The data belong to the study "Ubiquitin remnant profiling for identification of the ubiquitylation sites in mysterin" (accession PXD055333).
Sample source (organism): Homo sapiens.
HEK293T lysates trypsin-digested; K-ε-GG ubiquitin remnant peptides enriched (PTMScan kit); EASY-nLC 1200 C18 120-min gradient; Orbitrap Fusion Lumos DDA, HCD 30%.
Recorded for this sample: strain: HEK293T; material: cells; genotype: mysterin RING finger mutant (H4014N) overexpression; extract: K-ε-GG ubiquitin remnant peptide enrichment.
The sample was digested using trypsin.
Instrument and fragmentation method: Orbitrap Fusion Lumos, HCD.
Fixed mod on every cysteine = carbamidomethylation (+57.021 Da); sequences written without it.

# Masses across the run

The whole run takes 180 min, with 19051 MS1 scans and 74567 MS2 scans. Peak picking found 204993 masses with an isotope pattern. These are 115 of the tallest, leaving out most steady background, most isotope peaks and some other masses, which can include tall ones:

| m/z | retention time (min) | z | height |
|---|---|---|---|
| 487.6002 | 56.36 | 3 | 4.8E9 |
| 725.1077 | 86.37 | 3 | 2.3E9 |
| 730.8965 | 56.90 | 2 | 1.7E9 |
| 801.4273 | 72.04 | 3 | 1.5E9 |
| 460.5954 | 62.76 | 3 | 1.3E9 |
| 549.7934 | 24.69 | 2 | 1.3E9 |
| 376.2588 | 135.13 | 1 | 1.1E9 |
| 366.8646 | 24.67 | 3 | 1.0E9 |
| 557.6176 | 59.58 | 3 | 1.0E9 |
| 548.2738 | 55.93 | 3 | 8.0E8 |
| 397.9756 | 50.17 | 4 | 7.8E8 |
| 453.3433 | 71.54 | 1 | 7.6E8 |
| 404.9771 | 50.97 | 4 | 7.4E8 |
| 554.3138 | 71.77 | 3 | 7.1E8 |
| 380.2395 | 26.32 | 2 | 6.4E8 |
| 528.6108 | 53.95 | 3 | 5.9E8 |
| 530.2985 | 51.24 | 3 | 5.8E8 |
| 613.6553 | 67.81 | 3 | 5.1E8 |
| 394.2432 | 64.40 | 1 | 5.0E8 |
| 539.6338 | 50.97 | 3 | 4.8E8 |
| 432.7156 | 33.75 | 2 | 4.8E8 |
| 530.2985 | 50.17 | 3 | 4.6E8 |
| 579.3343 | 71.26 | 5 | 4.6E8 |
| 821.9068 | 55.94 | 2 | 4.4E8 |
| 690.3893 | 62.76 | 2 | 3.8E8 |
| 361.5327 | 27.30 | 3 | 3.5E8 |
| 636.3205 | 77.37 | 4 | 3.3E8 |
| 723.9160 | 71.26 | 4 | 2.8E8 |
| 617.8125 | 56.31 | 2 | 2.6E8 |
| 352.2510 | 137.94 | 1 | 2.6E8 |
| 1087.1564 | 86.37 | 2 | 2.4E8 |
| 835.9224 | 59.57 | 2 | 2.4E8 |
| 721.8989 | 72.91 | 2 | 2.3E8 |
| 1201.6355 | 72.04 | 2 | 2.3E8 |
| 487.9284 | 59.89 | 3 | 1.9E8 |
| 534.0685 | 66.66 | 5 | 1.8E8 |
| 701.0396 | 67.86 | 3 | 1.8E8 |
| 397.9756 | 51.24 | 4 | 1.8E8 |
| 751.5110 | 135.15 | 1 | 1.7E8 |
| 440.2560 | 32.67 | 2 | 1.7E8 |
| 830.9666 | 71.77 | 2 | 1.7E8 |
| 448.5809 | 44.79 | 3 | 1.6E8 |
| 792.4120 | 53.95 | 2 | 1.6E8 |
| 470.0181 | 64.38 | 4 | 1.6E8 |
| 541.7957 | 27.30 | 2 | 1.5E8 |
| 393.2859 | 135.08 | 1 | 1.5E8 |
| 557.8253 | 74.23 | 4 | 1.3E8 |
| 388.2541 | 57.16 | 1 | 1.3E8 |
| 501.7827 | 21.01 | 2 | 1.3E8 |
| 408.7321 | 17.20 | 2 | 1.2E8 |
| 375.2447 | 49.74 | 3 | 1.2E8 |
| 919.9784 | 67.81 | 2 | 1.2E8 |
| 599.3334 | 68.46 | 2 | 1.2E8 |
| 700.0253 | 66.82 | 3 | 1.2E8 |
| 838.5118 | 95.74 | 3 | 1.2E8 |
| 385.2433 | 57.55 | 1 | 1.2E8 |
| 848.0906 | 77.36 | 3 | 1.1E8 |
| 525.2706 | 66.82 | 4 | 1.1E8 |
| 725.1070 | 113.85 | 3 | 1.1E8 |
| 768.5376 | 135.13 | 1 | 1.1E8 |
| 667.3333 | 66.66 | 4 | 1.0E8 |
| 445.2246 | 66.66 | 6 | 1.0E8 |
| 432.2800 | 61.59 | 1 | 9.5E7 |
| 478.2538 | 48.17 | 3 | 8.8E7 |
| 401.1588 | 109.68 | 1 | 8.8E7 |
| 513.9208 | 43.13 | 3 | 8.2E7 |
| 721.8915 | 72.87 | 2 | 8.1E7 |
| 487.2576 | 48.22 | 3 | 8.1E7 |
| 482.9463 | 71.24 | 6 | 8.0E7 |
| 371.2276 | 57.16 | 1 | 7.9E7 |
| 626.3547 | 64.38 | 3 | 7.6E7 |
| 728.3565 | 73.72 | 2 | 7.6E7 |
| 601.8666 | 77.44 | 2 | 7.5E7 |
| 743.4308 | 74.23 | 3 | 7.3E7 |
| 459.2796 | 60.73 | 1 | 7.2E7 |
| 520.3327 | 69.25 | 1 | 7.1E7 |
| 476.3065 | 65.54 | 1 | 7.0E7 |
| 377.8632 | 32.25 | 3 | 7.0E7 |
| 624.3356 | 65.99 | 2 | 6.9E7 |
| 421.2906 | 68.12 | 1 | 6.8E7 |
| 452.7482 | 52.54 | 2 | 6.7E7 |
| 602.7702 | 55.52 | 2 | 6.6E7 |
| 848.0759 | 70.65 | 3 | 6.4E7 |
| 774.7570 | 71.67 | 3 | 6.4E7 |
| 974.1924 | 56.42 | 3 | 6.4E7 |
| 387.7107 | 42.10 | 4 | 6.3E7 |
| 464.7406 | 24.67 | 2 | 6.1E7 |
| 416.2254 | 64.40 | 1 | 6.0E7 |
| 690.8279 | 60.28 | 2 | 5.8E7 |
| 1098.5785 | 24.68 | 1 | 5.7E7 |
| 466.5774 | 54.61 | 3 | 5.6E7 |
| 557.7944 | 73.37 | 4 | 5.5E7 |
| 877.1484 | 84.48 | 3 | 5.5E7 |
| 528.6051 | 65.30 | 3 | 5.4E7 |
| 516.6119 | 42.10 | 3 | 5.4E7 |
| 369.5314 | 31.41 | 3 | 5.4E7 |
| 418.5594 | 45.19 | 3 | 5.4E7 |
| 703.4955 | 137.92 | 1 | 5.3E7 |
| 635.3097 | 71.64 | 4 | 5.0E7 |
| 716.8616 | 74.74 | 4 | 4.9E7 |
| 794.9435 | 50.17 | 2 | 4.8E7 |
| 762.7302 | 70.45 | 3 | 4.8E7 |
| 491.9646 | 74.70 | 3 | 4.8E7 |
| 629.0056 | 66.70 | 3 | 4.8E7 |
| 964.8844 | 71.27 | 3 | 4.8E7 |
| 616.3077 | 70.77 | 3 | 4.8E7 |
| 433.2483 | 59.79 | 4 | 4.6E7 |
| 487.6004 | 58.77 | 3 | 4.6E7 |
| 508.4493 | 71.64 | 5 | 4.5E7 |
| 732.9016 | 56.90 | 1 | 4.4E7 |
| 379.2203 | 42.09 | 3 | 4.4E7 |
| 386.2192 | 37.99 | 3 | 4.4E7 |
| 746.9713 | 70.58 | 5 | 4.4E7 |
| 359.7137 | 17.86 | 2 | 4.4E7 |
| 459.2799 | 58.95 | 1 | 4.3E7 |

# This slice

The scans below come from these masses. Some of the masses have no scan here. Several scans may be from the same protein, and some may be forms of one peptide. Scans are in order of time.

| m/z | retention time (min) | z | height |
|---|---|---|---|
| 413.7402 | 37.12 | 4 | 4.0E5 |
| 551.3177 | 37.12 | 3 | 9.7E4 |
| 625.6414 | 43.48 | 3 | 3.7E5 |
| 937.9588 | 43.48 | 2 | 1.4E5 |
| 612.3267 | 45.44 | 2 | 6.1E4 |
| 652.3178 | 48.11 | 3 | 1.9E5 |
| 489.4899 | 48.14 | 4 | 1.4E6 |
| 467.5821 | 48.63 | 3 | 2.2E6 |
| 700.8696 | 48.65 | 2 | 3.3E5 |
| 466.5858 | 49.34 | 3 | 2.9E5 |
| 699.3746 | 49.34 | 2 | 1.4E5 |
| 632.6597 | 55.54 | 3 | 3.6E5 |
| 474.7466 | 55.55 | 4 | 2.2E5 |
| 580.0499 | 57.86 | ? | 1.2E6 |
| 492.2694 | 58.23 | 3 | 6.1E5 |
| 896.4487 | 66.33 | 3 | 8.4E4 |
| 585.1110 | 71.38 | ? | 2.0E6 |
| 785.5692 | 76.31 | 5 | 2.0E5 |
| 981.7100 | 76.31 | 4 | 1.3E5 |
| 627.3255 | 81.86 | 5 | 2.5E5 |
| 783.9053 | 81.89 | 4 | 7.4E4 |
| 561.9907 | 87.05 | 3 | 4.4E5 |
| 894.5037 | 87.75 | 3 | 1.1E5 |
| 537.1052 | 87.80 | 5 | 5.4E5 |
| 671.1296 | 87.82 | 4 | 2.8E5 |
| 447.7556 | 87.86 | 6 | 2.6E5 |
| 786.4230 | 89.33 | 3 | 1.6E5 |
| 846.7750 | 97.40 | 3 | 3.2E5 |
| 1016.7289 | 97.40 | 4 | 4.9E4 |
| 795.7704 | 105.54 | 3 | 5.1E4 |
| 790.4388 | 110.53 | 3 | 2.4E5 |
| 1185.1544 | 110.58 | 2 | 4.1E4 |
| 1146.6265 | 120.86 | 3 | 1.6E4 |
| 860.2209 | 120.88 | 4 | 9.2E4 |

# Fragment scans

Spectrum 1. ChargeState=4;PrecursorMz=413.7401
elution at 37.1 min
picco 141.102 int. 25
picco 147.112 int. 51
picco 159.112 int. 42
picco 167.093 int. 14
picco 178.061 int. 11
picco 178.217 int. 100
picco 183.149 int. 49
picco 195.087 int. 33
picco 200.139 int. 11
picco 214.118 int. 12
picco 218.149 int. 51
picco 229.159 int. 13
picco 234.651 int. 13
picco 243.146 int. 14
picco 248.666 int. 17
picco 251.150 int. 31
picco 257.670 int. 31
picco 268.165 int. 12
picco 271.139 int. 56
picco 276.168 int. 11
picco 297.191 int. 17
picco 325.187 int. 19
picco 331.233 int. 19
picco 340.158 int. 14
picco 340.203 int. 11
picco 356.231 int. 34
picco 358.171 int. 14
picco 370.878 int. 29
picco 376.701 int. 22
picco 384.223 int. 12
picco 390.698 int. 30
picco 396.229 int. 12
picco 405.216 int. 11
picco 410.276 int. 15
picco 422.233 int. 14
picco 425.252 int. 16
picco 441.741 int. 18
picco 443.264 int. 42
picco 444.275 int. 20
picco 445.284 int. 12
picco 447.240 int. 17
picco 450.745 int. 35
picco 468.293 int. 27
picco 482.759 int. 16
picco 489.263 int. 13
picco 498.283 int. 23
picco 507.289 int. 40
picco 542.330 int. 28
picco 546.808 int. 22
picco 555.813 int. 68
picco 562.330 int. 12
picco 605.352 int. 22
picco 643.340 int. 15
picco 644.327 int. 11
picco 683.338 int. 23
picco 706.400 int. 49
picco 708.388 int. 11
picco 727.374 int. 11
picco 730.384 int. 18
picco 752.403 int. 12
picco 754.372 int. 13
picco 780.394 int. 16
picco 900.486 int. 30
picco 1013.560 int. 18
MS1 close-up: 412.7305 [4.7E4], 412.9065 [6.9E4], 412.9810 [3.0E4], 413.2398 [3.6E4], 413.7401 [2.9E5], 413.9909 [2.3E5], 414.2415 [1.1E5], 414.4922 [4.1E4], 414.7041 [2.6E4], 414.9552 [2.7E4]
Annotation: y1 (147.112) | GH-CO internal (167.093) | GH internal (195.087) | y2-H2O (200.139) | y2 (218.149) | y4++ (234.651) | HL internal (251.150) | PLG internal (268.165) | y3 (331.233) | b2 (356.231) | y10+++ (370.878) | y7++ (422.233) | b3-H2O (425.252) | y8-H2O++ (441.741) | b3 (443.264) | y8++ (450.745) | y4 (468.293) | y9-H2O++ (498.283) | y9++ (507.289) | b4 (542.330) | y10-H2O++ (546.808) | y10++ (555.813) | y5 (605.352) | y6 (706.400) | y8 (900.486) | y9 (1013.560)
Best match: LK[GG]SVPLGHTHHLAK (99%)
Source protein: Importin-4 (IPO4, Q8TEX9)

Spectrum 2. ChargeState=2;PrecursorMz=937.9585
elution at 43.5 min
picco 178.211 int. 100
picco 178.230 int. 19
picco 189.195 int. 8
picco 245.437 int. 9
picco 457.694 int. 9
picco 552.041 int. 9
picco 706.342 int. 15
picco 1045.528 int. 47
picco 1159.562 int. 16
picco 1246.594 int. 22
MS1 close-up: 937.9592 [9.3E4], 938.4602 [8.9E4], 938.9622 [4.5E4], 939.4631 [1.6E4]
Annotation: y7 (706.342) | y9 (1045.528) | y10 (1159.562) | y11 (1246.594)
Best match: GEEVTLSNPK[GG]GSQEGTK (90%)
Source protein: E3 ubiquitin-protein ligase TRIP12 (TRIP12, Q14669)

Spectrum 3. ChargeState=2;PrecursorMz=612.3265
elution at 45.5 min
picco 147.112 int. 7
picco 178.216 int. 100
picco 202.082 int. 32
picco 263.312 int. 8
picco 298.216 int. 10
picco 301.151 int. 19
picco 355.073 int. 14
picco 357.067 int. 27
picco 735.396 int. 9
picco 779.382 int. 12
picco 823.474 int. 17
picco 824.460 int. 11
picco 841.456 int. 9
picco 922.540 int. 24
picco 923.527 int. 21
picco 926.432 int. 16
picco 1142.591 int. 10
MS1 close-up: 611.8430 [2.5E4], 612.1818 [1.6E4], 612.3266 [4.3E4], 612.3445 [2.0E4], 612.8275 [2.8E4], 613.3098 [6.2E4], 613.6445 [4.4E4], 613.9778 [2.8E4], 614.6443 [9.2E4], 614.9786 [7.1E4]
Annotation: y1 (147.112) | b3 (298.216) | y5 (779.382) | y6 (926.432)
Best match: AIIFCETK[GG]K (75%)
Source protein: ATP-dependent RNA helicase DDX50 (DDX50, Q9BQ39), if the peptide is right

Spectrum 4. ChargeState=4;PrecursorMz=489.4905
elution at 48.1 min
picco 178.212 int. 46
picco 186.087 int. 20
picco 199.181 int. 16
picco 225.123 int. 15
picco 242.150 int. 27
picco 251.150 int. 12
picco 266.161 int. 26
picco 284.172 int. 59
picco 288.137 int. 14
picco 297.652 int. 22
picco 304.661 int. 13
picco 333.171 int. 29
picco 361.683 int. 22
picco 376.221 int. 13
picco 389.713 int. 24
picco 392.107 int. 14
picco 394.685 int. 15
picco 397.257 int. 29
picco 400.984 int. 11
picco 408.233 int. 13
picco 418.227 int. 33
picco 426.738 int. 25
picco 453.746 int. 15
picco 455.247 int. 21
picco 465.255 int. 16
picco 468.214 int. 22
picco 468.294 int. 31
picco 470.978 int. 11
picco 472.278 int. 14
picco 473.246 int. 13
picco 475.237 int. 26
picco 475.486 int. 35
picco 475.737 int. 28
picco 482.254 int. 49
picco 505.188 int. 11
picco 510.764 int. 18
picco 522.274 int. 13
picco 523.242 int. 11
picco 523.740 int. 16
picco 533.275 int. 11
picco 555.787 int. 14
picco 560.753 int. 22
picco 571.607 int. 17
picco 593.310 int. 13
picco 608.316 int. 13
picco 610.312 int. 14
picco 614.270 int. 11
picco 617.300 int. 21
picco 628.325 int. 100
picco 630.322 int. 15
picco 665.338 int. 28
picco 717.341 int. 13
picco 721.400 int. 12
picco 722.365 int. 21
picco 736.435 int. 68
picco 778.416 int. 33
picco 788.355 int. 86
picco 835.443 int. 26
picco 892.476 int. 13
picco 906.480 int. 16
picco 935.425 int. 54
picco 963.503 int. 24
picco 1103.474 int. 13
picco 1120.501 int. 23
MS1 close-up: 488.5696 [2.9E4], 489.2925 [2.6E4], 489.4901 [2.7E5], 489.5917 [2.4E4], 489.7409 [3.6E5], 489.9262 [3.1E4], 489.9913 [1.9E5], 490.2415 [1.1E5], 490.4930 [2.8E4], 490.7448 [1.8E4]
Annotation: GQ internal (186.087) | ALG internal (242.150) | LH internal (251.150) | y2-H2O (266.161) | y2 (284.172) | b6++ (361.683) | CCA internal (392.107) | y6++ (394.685) | y3 (397.257) | b7++ (418.227) | y7++ (468.214) | y4 (468.294) | CCAL internal (505.188) | b9++ (510.764) | b4 (522.274) | y8-NH3++ (523.740) | y9++ (560.753) | y15+++ (571.607) | y10++ (617.300) | y5 (628.325) | y12++ (717.341) | b6 (722.365) | y6 (788.355) | b7 (835.443) | b8 (892.476) | y7 (935.425) | y9-NH3 (1103.474) | y9 (1120.501)
Best match: K[GG]AAHEALGQFCCALHK (99%)
Source protein: Importin-4 (IPO4, Q8TEX9)

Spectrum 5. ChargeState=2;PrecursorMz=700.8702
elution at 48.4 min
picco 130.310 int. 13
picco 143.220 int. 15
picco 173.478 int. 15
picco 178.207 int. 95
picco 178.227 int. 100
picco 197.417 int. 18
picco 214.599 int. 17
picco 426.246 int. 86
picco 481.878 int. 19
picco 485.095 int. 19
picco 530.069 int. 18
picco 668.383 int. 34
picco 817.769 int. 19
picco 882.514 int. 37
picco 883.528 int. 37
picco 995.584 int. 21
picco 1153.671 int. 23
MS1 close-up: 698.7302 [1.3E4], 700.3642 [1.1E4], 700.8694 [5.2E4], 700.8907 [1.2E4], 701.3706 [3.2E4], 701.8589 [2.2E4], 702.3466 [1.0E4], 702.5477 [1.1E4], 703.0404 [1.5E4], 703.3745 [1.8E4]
Annotation: y4 (426.246) | y5 (668.383) | y7 (882.514) | y8 (995.584) | y10 (1153.671)
Best match: SCGTLTLK[GG]PPGR (90%)
Source protein: Importin-4 (IPO4, Q8TEX9)

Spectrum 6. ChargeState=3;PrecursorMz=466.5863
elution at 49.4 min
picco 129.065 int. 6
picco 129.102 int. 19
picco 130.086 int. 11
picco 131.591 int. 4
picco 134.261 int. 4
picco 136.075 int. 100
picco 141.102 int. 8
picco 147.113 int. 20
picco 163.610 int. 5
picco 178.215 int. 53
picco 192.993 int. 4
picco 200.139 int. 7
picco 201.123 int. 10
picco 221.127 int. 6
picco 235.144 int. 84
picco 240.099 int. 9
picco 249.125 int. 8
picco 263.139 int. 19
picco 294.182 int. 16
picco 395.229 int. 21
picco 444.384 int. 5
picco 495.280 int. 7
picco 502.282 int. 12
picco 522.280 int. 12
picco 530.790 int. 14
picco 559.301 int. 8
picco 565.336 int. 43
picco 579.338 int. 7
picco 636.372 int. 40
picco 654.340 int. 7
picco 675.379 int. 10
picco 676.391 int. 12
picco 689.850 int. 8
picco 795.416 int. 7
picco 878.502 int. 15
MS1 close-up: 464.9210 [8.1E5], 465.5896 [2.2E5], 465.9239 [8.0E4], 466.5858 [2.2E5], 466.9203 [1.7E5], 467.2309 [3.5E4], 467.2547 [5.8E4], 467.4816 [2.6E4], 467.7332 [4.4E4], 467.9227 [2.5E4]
Annotation: AG internal (129.065) | y1-H2O (129.102) | y1-NH3 (130.086) | imm(Y) (136.075) | y1 (147.113) | TF-CO internal (221.127) | a2 (235.144) | TF internal (249.125) | b2 (263.139) | y2 (294.182) | y3 (395.229) | y8-NH3++ (495.280) | y9-H2O++ (559.301) | y5 (565.336) | y6 (636.372) | y7 (878.502)
Best match: YVEQK[GG]AGITFK (99%)
Source protein: ATP-dependent RNA helicase DDX50 (DDX50, Q9BQ39)

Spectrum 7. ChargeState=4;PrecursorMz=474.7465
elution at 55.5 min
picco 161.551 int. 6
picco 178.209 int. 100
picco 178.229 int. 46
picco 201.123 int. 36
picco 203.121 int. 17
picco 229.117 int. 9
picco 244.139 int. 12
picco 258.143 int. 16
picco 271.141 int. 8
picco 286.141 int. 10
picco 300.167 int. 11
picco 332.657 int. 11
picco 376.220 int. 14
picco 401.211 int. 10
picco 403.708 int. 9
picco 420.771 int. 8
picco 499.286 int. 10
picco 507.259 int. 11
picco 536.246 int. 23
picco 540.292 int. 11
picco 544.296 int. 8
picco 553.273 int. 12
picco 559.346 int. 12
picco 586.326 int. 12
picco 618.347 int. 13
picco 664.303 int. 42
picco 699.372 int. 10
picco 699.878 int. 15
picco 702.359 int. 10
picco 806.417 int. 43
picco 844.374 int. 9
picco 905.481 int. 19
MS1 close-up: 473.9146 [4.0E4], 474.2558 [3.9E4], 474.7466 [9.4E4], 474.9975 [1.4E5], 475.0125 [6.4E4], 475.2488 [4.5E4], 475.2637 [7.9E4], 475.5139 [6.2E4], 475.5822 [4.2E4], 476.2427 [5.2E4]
Annotation: b2 (244.139) | y2-NH3 (258.143) | b5++ (332.657) | y3 (376.220) | y6++ (403.708) | y4 (507.259) | b4 (536.246) | b5 (664.303) | y6 (806.417) | y7 (905.481)
Best match: SRYEQVDLVGK[GG]MTQK (99%)
Source protein: ATP-dependent RNA helicase DDX50 (DDX50, Q9BQ39)

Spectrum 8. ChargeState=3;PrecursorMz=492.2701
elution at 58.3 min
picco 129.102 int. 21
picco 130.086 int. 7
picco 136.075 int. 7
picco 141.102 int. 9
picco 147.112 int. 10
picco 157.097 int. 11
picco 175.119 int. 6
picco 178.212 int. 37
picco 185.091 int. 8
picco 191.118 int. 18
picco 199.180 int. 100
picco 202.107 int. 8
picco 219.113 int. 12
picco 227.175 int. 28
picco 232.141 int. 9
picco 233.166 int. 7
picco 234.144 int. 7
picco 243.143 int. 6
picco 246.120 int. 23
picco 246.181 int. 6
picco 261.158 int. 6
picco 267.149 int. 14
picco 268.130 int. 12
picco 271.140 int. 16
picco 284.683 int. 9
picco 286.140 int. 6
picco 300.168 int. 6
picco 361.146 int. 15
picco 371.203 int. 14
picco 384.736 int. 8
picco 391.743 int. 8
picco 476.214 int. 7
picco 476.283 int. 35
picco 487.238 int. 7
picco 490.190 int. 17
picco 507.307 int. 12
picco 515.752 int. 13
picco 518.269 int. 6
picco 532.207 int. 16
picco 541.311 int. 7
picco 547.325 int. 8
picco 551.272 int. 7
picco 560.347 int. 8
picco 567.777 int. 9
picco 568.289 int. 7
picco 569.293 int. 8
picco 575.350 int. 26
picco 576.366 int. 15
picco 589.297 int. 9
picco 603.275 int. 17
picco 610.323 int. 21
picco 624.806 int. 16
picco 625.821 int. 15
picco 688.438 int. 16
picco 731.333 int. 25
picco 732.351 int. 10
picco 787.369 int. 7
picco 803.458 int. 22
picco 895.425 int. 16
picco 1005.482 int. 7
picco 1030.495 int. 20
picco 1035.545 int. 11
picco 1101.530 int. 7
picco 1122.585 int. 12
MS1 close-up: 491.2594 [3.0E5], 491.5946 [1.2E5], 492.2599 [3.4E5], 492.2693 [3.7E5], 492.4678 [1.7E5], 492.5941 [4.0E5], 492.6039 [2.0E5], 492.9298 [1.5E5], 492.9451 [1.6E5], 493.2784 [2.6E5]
Annotation: a2 (129.102) | y1-NH3 (130.086) | y1 (147.112) | b2 (157.097) | y2 (234.144) | PST-H2O internal (268.130) | PST internal (286.140) | y3 (476.283) | y8++ (518.269) | PSTMD internal (532.207) | y4 (575.350) | y10++ (610.323) | y5 (688.438) | b8 (787.369) | y6 (803.458) | y8 (1035.545) | y9 (1122.585)
Best match: VGVPSTMDLVK[GG]SK (99%)
Source protein: ATP-dependent RNA helicase DDX50 (DDX50, Q9BQ39)

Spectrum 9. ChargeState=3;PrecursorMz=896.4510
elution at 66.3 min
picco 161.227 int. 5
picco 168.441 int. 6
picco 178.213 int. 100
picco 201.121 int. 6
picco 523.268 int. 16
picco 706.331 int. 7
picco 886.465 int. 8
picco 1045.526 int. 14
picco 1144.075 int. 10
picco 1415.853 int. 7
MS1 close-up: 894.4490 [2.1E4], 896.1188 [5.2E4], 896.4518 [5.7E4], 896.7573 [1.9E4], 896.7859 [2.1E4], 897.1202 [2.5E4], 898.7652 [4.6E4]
Annotation: y9++ (523.268) | y7 (706.331) | y9 (1045.526)
Best match: ADLGLWRGEEVTLSNPK[GG]GSQEGTK selected as M+1 (50%); or ADLGLWRGEEVTLSN[Deamidated]PK[GG]GSQEGTK (10%)
A deamidated peptide is hard to tell from a heavier isotope of the unmodified one.
Source protein: E3 ubiquitin-protein ligase TRIP12 (TRIP12, Q14669), if the peptide is right

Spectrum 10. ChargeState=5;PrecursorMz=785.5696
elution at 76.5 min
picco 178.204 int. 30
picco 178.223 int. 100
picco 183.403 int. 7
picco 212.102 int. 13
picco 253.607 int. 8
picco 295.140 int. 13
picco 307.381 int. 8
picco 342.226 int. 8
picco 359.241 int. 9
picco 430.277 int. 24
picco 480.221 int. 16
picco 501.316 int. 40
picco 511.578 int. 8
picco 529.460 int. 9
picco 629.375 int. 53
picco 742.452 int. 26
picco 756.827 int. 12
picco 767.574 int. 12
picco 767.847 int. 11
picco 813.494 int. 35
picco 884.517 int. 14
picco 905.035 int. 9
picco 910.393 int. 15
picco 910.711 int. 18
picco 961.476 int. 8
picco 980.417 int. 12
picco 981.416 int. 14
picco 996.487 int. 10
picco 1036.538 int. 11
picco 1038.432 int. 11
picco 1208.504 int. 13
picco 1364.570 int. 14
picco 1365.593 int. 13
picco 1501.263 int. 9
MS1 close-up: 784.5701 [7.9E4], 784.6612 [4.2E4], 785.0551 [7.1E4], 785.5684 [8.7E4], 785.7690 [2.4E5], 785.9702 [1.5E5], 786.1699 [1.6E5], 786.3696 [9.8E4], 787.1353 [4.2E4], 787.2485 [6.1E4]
Annotation: y3 (359.241) | y4 (430.277) | b5 (480.221) | y5 (501.316) | y6 (629.375) | y7 (742.452) | y8 (813.494) | y9 (884.517) | b25+++ (980.417) | b23++ (1364.570)
Best match: AAHEALGQFCCALHK[GG]ACQSCPSEPNTAALQAALAR (90%)
Source protein: Importin-4 (IPO4, Q8TEX9)

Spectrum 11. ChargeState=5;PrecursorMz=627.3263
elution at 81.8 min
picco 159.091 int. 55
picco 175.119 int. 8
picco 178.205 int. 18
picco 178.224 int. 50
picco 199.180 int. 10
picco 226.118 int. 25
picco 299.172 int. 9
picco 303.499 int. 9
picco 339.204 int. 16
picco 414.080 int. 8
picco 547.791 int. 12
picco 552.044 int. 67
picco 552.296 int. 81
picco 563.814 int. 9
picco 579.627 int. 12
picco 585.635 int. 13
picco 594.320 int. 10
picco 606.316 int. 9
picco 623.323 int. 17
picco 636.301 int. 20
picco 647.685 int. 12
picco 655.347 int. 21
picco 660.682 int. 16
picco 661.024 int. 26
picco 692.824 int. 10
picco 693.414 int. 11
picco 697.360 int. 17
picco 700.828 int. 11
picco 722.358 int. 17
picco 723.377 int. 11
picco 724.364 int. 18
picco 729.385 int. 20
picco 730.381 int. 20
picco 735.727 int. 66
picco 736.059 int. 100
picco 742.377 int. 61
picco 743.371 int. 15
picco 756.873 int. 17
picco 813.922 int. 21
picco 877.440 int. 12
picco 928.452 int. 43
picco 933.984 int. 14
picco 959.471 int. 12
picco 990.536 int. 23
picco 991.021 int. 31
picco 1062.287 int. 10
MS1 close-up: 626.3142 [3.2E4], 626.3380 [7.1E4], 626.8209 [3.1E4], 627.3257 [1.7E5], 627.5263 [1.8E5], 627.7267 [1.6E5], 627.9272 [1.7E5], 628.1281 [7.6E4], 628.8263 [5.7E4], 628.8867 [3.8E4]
Annotation: imm(W) (159.091) | y1 (175.119) | PQL internal (339.204) | y11++ (636.301) | y17+++ (660.682) | y6 (722.358) | b6-H2O (724.364) | y19+++ (735.727) | y19+++ M+1 (736.059) | b6 (742.377) | y13++ (756.873) | y15++ (877.440) | b7 (928.452) | y16++ (933.984) | y17++ (990.536) | b16-H2O++ (991.021)
Best match: K[GG]EGLEAWPQLLQLLQHSTHSPHSPER (90%)
Source protein: Importin-4 (IPO4, Q8TEX9)

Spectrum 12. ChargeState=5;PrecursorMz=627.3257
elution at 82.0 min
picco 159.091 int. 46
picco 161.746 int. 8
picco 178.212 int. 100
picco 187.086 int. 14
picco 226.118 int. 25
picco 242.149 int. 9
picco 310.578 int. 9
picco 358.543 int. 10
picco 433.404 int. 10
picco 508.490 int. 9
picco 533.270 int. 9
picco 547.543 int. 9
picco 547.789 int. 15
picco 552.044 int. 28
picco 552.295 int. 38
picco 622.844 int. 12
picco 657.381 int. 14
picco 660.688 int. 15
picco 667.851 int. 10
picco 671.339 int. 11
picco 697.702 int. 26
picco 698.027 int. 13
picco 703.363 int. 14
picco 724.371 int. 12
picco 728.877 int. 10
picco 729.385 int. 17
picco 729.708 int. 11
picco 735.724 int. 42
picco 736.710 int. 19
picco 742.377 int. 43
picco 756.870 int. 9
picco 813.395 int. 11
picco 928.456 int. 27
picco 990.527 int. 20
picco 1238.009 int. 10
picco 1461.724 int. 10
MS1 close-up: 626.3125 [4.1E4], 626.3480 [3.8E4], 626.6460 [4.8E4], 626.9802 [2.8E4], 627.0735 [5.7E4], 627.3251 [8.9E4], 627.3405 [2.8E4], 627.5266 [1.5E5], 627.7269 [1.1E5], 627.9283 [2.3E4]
Same precursor as scan 11 and at about the same time. The peaks in common include scan 11's b6, b7, y13++, y17++, y17+++ and y19+++.
Annotation: imm(W) (159.091) | y17+++ (660.688) | b5 (671.339) | b6-H2O (724.371) | y19+++ (735.724) | b6 (742.377) | y13++ (756.870) | b7 (928.456) | y17++ (990.527)
Best match: K[GG]EGLEAWPQLLQLLQHSTHSPHSPER (90%)
Source protein: Importin-4 (IPO4, Q8TEX9)

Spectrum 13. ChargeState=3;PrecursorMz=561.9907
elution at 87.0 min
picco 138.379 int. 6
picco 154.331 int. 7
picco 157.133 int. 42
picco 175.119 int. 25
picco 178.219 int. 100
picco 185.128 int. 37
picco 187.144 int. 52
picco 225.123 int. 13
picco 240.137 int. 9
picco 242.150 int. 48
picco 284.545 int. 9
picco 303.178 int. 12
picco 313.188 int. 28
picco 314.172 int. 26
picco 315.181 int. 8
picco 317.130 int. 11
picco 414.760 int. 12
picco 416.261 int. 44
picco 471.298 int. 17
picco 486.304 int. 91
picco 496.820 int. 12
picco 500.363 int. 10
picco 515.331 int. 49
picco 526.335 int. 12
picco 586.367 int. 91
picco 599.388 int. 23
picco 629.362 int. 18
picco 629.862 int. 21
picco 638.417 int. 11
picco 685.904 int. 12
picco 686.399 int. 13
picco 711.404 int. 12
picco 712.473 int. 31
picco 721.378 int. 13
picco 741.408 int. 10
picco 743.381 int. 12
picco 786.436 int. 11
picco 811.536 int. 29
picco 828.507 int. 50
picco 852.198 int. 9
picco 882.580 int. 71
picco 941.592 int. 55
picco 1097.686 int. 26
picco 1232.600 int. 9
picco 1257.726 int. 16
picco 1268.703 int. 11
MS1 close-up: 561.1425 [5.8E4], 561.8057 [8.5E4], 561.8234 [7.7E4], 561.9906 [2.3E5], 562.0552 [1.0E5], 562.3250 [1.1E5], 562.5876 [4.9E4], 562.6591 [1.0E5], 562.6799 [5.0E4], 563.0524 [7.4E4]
Annotation: a2 (157.133) | y1 (175.119) | b2 (185.128) | LQ internal (242.150) | y2 (303.178) | b3 (314.172) | CGV internal (317.130) | y6++ (414.760) | y3 (416.261) | y7++ (471.298) | y4 (515.331) | VLK[GG]A internal (526.335) | y5 (586.367) | y10++ (629.362) | y10++ M+1 (629.862) | y11++ (685.904) | y11++ M+1 (686.399) | y12-H2O++ (741.408) | b7 (743.381) | y6 (828.507) | y7 (941.592) | y9 (1097.686) | y10 (1257.726) | b11 (1268.703)
Best match: LAELCGVLK[GG]AVLQR (99%)
Source protein: Importin-4 (IPO4, Q8TEX9)

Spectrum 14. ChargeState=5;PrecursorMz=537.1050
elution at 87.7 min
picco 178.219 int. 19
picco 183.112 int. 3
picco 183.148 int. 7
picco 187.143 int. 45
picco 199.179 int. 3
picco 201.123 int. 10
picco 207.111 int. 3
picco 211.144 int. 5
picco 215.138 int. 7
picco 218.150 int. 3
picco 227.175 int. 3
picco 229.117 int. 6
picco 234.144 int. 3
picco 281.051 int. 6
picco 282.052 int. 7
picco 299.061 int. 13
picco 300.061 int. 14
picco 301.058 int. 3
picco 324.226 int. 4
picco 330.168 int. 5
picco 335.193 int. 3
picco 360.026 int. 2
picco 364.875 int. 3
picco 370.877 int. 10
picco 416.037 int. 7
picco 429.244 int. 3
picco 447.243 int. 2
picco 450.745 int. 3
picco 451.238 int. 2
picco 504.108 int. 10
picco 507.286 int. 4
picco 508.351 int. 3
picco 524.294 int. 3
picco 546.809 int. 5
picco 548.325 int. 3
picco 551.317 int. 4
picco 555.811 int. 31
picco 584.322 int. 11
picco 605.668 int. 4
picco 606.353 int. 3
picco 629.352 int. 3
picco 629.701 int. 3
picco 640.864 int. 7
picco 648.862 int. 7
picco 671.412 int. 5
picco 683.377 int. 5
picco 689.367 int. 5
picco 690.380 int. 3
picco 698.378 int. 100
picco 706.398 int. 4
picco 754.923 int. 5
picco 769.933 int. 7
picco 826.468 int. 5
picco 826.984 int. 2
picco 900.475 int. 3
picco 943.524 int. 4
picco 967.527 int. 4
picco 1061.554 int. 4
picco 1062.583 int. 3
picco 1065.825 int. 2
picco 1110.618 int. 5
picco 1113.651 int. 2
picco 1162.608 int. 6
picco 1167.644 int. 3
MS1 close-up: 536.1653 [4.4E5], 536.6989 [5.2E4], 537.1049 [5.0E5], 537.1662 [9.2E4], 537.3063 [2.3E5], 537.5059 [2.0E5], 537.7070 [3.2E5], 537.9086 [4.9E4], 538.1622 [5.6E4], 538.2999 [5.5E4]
Compared with scan 1, the neutral mass is about 1029.56 Da heavier. The peaks in common include scan 1's y2, y6, y8, y8++, y9++, y10++ and y10+++.
Annotation: a2 (201.123) | y2 (218.150) | b2 (229.117) | PLL internal (324.226) | y10+++ (370.877) | K[GG]SV internal (429.244) | y8++ (450.745) | y9++ (507.286) | PLLLA internal (508.351) | y10-H2O++ (546.809) | y14+++ (551.317) | y10++ (555.811) | y15+++ (605.668) | y16+++ (629.352) | y12++ (648.862) | PLLLAY internal (671.412) | b6 (683.377) | y6-NH3 (689.367) | y6 (706.398) | y13++ (769.933) | y14++ (826.468) | y8 (900.475) | y16++ (943.524) | y10 (1110.618)
Best match: EVMPLLLAYLK[GG]SVPLGHTHHLAK (99%)
Source protein: Importin-4 (IPO4, Q8TEX9)

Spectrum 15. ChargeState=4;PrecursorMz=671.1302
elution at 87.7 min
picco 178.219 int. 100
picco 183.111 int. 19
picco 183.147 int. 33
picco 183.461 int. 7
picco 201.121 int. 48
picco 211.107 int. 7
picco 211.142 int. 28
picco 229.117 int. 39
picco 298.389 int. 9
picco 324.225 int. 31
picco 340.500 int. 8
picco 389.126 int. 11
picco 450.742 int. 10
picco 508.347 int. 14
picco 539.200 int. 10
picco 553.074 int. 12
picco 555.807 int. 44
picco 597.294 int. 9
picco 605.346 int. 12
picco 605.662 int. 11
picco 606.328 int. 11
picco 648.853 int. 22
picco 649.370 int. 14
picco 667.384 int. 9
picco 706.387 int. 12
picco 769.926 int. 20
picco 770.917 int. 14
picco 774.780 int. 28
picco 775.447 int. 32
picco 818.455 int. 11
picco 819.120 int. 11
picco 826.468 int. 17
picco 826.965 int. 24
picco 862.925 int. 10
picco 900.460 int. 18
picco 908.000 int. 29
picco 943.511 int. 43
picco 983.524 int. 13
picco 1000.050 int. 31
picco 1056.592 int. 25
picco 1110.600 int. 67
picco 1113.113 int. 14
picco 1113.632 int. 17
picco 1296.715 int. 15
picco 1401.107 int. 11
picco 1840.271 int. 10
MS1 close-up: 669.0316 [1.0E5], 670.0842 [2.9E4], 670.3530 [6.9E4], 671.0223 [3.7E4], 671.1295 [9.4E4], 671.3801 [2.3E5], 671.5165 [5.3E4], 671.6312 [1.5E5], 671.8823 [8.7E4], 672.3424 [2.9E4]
The same neutral mass as scan 14, at another charge and at about the same time. The peaks in common include scan 14's y8++, y10, y10++, y12++, y13++, y14++, y15+++ and y16++.
Annotation: PL-CO internal (183.147) | a2 (201.121) | b2-H2O (211.107) | PL internal (211.142) | b2 (229.117) | PLL internal (324.225) | y8++ (450.742) | PLLLA internal (508.347) | y10++ (555.807) | y5 (605.346) | y15+++ (605.662) | y12++ (648.853) | y6 (706.387) | y13++ (769.926) | y20+++ (774.780) | y21+++ (818.455) | y14++ (826.468) | y14++ M+1 (826.965) | y8 (900.460) | y15++ (908.000) | y16++ (943.511) | y17++ (1000.050) | y18++ (1056.592) | y10 (1110.600) | y12 (1296.715)
Best match: EVMPLLLAYLK[GG]SVPLGHTHHLAK (99%)
Source protein: Importin-4 (IPO4, Q8TEX9)

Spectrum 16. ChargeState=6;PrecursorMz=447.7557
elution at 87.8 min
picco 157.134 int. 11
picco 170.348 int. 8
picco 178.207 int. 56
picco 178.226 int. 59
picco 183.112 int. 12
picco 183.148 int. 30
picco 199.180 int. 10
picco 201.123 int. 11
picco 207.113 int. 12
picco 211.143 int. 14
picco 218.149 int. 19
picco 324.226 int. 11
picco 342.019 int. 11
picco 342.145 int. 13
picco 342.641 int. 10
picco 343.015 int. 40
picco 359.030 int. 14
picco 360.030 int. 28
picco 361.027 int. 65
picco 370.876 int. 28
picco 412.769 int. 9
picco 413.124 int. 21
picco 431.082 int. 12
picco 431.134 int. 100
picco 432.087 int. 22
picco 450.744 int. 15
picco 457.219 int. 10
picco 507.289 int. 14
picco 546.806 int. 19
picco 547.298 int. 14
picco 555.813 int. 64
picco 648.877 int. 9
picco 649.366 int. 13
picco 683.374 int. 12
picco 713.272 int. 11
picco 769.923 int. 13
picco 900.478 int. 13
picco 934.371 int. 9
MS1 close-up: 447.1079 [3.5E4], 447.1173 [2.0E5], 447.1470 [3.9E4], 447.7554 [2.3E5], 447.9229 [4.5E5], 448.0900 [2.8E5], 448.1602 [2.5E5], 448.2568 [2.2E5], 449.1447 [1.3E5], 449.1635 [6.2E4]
Same neutral mass as scan 15, at another charge and at about the same time. The peaks in common include scan 15's y8, y8++, y10++ and y13++.
Annotation: a2 (201.123) | y2 (218.149) | PLL internal (324.226) | b3-H2O (342.145) | y10+++ (370.876) | y8++ (450.744) | b4 (457.219) | y9++ (507.289) | y10-H2O++ (546.806) | y10-NH3++ (547.298) | y10++ (555.813) | b6 (683.374) | y13++ (769.923) | y8 (900.478)
Best match: EVMPLLLAYLK[GG]SVPLGHTHHLAK (90%)
Source protein: Importin-4 (IPO4, Q8TEX9)

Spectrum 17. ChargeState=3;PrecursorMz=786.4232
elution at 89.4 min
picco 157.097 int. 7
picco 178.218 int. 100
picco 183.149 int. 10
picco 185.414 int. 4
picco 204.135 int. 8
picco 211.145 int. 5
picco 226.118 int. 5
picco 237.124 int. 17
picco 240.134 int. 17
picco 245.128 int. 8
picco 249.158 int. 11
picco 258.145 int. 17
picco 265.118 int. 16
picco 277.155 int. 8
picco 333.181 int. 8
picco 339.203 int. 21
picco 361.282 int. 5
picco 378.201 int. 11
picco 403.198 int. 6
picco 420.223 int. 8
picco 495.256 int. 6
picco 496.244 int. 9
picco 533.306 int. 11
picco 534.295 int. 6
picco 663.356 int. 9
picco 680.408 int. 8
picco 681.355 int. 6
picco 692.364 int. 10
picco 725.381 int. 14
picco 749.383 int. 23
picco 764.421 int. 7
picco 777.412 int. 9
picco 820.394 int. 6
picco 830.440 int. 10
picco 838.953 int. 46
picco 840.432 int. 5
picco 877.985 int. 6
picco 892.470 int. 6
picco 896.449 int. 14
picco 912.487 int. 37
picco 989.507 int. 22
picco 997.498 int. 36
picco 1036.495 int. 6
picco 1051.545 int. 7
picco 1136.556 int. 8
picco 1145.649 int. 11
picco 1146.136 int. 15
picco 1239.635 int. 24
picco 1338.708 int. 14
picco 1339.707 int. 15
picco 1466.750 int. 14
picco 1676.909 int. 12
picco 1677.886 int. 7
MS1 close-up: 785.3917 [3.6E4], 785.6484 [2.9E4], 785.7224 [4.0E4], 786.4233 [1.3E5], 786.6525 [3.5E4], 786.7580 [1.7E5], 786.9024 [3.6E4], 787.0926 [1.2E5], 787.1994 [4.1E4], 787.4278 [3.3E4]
Annotation: b2 (157.097) | PI-CO internal (183.149) | y2 (204.135) | PI internal (211.145) | TY-CO internal (237.124) | b3-H2O (240.134) | FP internal (245.128) | YL-CO internal (249.158) | b3 (258.145) | TY internal (265.118) | YL internal (277.155) | y3 (333.181) | PIQ internal (339.203) | TYL internal (378.201) | b4-H2O (403.198) | y4 (496.244) | b5 (534.295) | b6-H2O (663.356) | PIQVK[GG] internal (680.408) | b6 (681.355) | y6 (692.364) | y12-NH3++ (725.381) | y7 (749.383) | y14-NH3++ (830.440) | y14++ (838.953) | y8 (896.449) | y15++ (912.487) | y9 (997.498) | y10 (1239.635) | y11 (1338.708) | y11 M+1 (1339.707) | y12 (1466.750) | y14 (1676.909)
Best match: GVTYLFPIQVK[GG]TFGPVYEGK (99%)
Source protein: ATP-dependent RNA helicase DDX50 (DDX50, Q9BQ39)

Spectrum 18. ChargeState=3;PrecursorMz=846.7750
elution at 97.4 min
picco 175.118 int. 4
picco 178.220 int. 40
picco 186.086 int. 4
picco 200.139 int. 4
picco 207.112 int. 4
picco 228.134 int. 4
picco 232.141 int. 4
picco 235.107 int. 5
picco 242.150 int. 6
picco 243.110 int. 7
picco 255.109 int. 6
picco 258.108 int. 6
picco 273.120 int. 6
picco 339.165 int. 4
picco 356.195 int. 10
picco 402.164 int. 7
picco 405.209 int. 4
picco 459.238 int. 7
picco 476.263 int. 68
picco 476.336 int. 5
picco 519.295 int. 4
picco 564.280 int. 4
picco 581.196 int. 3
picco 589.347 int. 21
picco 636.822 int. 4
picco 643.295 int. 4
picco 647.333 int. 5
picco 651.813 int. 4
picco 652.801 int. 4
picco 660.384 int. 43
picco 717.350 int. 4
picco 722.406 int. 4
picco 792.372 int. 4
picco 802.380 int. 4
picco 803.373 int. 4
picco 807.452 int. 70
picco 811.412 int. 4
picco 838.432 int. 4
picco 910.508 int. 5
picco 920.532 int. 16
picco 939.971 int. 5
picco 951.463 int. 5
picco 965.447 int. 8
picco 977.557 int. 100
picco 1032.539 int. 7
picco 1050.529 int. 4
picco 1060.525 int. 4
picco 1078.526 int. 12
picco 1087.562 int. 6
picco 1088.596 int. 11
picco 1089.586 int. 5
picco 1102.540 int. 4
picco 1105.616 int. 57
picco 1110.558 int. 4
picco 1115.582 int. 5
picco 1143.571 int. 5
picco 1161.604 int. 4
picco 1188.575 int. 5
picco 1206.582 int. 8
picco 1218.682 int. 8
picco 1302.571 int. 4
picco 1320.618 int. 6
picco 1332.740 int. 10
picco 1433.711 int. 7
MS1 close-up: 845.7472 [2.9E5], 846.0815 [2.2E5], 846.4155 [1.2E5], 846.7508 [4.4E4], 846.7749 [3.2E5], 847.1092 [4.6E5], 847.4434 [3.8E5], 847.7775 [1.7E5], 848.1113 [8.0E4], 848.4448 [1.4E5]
Annotation: y1 (175.118) | QG internal (186.086) | NL-CO internal (200.139) | NL internal (228.134) | y2 (232.141) | IQ internal (242.150) | QN internal (243.110) | b3-H2O (255.109) | QE internal (258.108) | b3 (273.120) | IQN internal (356.195) | b4 (402.164) | y4-NH3 (459.238) | y4 (476.263) | K[GG]YI internal (519.295) | GTK[GG]Y internal (564.280) | y5 (589.347) | b11-H2O++ (651.813) | y6 (660.384) | b12++ (717.350) | b7 (802.380) | y7 (807.452) | y8 (920.532) | b16++ (939.971) | b8 (965.447) | y9 (977.557) | a9 (1050.529) | b9-H2O (1060.525) | b9 (1078.526) | y10-NH3 (1088.596) | y10 (1105.616) | b10-H2O (1188.575) | b10 (1206.582) | y11 (1218.682) | b11 (1320.618) | y12 (1332.740) | b12 (1433.711)
Best match: GSQEGTK[GG]YIQNLQGLFALPFGR (99%)
Source protein: E3 ubiquitin-protein ligase TRIP12 (TRIP12, Q14669)

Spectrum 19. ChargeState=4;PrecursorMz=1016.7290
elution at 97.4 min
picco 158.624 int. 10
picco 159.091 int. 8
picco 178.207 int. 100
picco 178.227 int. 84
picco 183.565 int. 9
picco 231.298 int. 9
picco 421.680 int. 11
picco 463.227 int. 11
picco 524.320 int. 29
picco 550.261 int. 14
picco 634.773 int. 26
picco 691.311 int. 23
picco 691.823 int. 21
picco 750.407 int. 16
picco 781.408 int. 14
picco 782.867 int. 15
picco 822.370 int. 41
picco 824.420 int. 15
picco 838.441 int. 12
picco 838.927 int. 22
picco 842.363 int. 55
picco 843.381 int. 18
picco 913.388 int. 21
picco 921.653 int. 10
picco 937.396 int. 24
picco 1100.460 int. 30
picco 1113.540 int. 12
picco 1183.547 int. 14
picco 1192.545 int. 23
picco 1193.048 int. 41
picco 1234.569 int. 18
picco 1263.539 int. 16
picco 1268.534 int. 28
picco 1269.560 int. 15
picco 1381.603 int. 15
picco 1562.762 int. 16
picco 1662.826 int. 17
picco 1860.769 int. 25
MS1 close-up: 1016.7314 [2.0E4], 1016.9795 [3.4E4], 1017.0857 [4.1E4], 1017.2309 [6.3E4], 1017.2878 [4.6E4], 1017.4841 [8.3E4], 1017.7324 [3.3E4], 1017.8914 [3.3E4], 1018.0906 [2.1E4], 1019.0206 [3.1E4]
Annotation: imm(W) (159.091) | y4 (463.227) | PAK[GG]L internal (524.320) | y5 (550.261) | b10++ (634.773) | b11++ (691.311) | b13-NH3++ (782.867) | y8 (822.370) | y9 (937.396) | y10 (1100.460) | y20-H2O++ (1183.547) | y20++ (1192.545) | y20++ M+1 (1193.048) | y11 (1263.539) | b10 (1268.534) | b11 (1381.603) | y16 (1860.769)
Best match: LQAEWHDSDWILSVPAK[GG]LPEIEEYYDGNTSSNSR (90%)
Source protein: ATP-dependent RNA helicase DDX50 (DDX50, Q9BQ39)

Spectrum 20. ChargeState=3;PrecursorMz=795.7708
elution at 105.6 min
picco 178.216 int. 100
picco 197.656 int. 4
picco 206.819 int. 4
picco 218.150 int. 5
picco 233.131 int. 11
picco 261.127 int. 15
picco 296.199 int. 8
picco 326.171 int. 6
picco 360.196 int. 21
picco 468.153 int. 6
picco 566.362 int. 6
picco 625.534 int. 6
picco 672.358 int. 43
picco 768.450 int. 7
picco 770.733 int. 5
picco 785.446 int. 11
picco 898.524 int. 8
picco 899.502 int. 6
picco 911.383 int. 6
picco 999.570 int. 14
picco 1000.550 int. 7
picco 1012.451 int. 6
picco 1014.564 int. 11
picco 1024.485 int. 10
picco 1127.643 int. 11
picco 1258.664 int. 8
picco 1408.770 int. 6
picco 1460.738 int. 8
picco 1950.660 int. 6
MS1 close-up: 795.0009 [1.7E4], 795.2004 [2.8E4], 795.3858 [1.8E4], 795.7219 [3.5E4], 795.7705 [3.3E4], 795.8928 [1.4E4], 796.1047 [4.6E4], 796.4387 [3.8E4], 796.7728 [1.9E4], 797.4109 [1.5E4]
Annotation: y2 (218.150) | a2 (233.131) | b2 (261.127) | b3-CH4SO (296.199) | PID internal (326.171) | b3 (360.196) | y6 (672.358) | PK[GG]LIMA internal (768.450) | y7 (785.446) | y8 (898.524) | y9 (999.570) | b9 (1127.643) | b10 (1258.664) | y13 (1460.738)
Best match: M[Oxidation]LVPK[GG]LIMAMQTLIPIDEAK (99%)
Source protein: Importin-4 (IPO4, Q8TEX9)

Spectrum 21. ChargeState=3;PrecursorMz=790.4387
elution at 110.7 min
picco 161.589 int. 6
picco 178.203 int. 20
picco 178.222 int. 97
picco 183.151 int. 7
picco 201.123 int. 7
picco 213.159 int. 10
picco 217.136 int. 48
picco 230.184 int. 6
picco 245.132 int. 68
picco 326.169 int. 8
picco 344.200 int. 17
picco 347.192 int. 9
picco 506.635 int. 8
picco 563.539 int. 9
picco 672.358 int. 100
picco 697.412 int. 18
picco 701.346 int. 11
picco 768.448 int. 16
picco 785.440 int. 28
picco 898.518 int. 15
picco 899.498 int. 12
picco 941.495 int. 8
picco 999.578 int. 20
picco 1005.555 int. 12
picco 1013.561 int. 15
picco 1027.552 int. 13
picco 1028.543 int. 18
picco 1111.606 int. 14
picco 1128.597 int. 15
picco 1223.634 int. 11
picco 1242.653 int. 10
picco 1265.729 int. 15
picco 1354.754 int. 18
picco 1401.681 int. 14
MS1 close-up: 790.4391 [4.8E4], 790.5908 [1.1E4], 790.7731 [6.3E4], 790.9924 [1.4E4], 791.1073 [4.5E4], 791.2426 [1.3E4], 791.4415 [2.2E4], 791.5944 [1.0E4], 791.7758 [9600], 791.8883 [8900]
Relative to scan 20, the neutral mass is about 16.00 Da lighter. The peaks in common include scan 20's y6, y7, y8 and y9. Moved by the same mass: scan 20's b2 to 245.132, b3 to 344.200.
Annotation: y2-NH3 (201.123) | LV internal (213.159) | a2 (217.136) | b2 (245.132) | PID internal (326.169) | b3 (344.200) | y3 (347.192) | y6 (672.358) | PK[GG]LIMA internal (768.448) | y7 (785.440) | y8 (898.518) | y9 (999.578) | y17++ (1013.561)
Best match: MLVPK[GG]LIMAMQTLIPIDEAK (90%)
Source protein: Importin-4 (IPO4, Q8TEX9)

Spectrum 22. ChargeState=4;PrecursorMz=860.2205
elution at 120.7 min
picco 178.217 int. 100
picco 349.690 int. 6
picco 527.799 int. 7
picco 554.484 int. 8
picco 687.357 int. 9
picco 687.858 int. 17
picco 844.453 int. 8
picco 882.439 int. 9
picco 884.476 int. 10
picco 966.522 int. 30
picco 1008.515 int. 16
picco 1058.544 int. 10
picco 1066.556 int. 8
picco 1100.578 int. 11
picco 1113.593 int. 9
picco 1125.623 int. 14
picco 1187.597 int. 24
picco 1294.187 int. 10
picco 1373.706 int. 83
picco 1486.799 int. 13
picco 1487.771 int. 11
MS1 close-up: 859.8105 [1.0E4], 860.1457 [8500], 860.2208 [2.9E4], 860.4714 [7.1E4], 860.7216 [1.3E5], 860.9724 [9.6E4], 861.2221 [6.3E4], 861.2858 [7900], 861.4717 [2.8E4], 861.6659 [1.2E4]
Annotation: b10++ (527.799) | y11++ (687.357) | b8 (884.476) | y8 (966.522) | y20++ (1100.578) | y9 (1113.593) | b11 (1125.623) | y11 (1373.706) | y12 (1486.799)
Best match: AK[GG]ELAVSALGAIATAAQASLLPYFPAIMEHLR (90%)
Source protein: Importin-4 (IPO4, Q8TEX9)

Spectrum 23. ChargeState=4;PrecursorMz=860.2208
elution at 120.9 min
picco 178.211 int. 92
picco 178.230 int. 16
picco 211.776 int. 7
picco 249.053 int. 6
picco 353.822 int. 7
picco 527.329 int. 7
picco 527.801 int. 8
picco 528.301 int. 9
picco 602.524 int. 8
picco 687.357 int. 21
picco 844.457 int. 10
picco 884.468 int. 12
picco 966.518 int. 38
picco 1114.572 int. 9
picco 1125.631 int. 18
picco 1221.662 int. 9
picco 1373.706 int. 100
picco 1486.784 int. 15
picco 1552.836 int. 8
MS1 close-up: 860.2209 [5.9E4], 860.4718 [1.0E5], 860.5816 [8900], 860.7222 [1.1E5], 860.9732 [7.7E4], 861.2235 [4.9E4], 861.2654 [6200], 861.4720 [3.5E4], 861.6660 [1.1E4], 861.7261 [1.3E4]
The same precursor as scan 22 and at about the same time. Recurring here: scan 22's b10++, b11, y8, y11, y11++ and y12.
Annotation: b10++ (527.801) | b10++ M+1 (528.301) | y11++ (687.357) | y8 (966.518) | b11 (1125.631) | y11 (1373.706) | y12 (1486.784)
Best match: AK[GG]ELAVSALGAIATAAQASLLPYFPAIMEHLR (60%)
Source protein: Importin-4 (IPO4, Q8TEX9), if the peptide is right

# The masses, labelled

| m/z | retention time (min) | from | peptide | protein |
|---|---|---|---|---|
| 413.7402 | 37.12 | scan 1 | LK[GG]SVPLGHTHHLAK | IPO4 |
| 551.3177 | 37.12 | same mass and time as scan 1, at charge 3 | LK[GG]SVPLGHTHHLAK | IPO4 |
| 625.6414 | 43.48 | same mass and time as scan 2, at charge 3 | GEEVTLSNPK[GG]GSQEGTK | TRIP12 |
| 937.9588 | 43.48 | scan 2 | GEEVTLSNPK[GG]GSQEGTK | TRIP12 |
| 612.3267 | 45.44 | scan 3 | AIIFCETK[GG]K (uncertain) | DDX50, if the peptide is right |
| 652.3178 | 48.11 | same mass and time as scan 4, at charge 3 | K[GG]AAHEALGQFCCALHK | IPO4 |
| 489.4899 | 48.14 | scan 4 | K[GG]AAHEALGQFCCALHK | IPO4 |
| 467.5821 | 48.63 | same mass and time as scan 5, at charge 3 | SCGTLTLK[GG]PPGR | IPO4 |
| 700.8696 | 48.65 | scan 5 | SCGTLTLK[GG]PPGR | IPO4 |
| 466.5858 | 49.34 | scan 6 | YVEQK[GG]AGITFK | DDX50 |
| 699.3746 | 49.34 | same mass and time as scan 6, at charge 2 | YVEQK[GG]AGITFK | DDX50 |
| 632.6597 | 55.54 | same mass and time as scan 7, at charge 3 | SRYEQVDLVGK[GG]MTQK | DDX50 |
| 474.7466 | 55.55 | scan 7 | SRYEQVDLVGK[GG]MTQK | DDX50 |
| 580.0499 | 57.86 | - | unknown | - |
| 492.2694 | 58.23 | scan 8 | VGVPSTMDLVK[GG]SK | DDX50 |
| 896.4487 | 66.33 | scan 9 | ADLGLWRGEEVTLSNPK[GG]GSQEGTK selected as M+1 (uncertain) | TRIP12, if the peptide is right |
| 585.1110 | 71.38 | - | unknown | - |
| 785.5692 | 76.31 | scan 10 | AAHEALGQFCCALHK[GG]ACQSCPSEPNTAALQAALAR | IPO4 |
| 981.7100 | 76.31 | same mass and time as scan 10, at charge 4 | AAHEALGQFCCALHK[GG]ACQSCPSEPNTAALQAALAR | IPO4 |
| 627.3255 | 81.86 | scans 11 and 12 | K[GG]EGLEAWPQLLQLLQHSTHSPHSPER | IPO4 |
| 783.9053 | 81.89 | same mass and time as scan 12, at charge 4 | K[GG]EGLEAWPQLLQLLQHSTHSPHSPER | IPO4 |
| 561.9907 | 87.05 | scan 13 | LAELCGVLK[GG]AVLQR | IPO4 |
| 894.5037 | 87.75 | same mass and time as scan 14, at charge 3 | EVMPLLLAYLK[GG]SVPLGHTHHLAK | IPO4 |
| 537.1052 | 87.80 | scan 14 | EVMPLLLAYLK[GG]SVPLGHTHHLAK | IPO4 |
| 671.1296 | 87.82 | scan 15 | EVMPLLLAYLK[GG]SVPLGHTHHLAK | IPO4 |
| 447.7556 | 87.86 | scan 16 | EVMPLLLAYLK[GG]SVPLGHTHHLAK | IPO4 |
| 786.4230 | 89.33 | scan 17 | GVTYLFPIQVK[GG]TFGPVYEGK | DDX50 |
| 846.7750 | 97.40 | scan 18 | GSQEGTK[GG]YIQNLQGLFALPFGR | TRIP12 |
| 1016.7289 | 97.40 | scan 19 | LQAEWHDSDWILSVPAK[GG]LPEIEEYYDGNTSSNSR | DDX50 |
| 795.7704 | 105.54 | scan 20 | M[Oxidation]LVPK[GG]LIMAMQTLIPIDEAK | IPO4 |
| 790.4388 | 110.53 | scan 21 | MLVPK[GG]LIMAMQTLIPIDEAK | IPO4 |
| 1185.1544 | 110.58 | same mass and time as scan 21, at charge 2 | MLVPK[GG]LIMAMQTLIPIDEAK | IPO4 |
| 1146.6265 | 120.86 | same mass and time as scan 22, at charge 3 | AK[GG]ELAVSALGAIATAAQASLLPYFPAIMEHLR | IPO4 |
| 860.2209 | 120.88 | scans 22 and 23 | AK[GG]ELAVSALGAIATAAQASLLPYFPAIMEHLR | IPO4 |

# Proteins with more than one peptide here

- Scans 1, 4, 5, 10, 11, 12, 13, 14, 15, 16, 20, 21 and 22: 9 peptides of Importin-4 (IPO4, Q8TEX9). These scans cover residues 110-135, 201-220, 435-457, 496-527, 715-750 and 781-806 of its 1081 residues. Scan 23 may belong here too.
- Scans 2 and 18: 2 peptides of E3 ubiquitin-protein ligase TRIP12 (TRIP12, Q14669). These scans cover residues 1652-1683 of its 1992 residues. Scan 9 may belong here too.
- Scans 6, 7, 8, 17 and 19: 5 peptides of ATP-dependent RNA helicase DDX50 (DDX50, Q9BQ39). These scans cover residues 156-175, 343-357, 502-512, 514-526 and 644-677 of its 737 residues. Scan 3 may belong here too.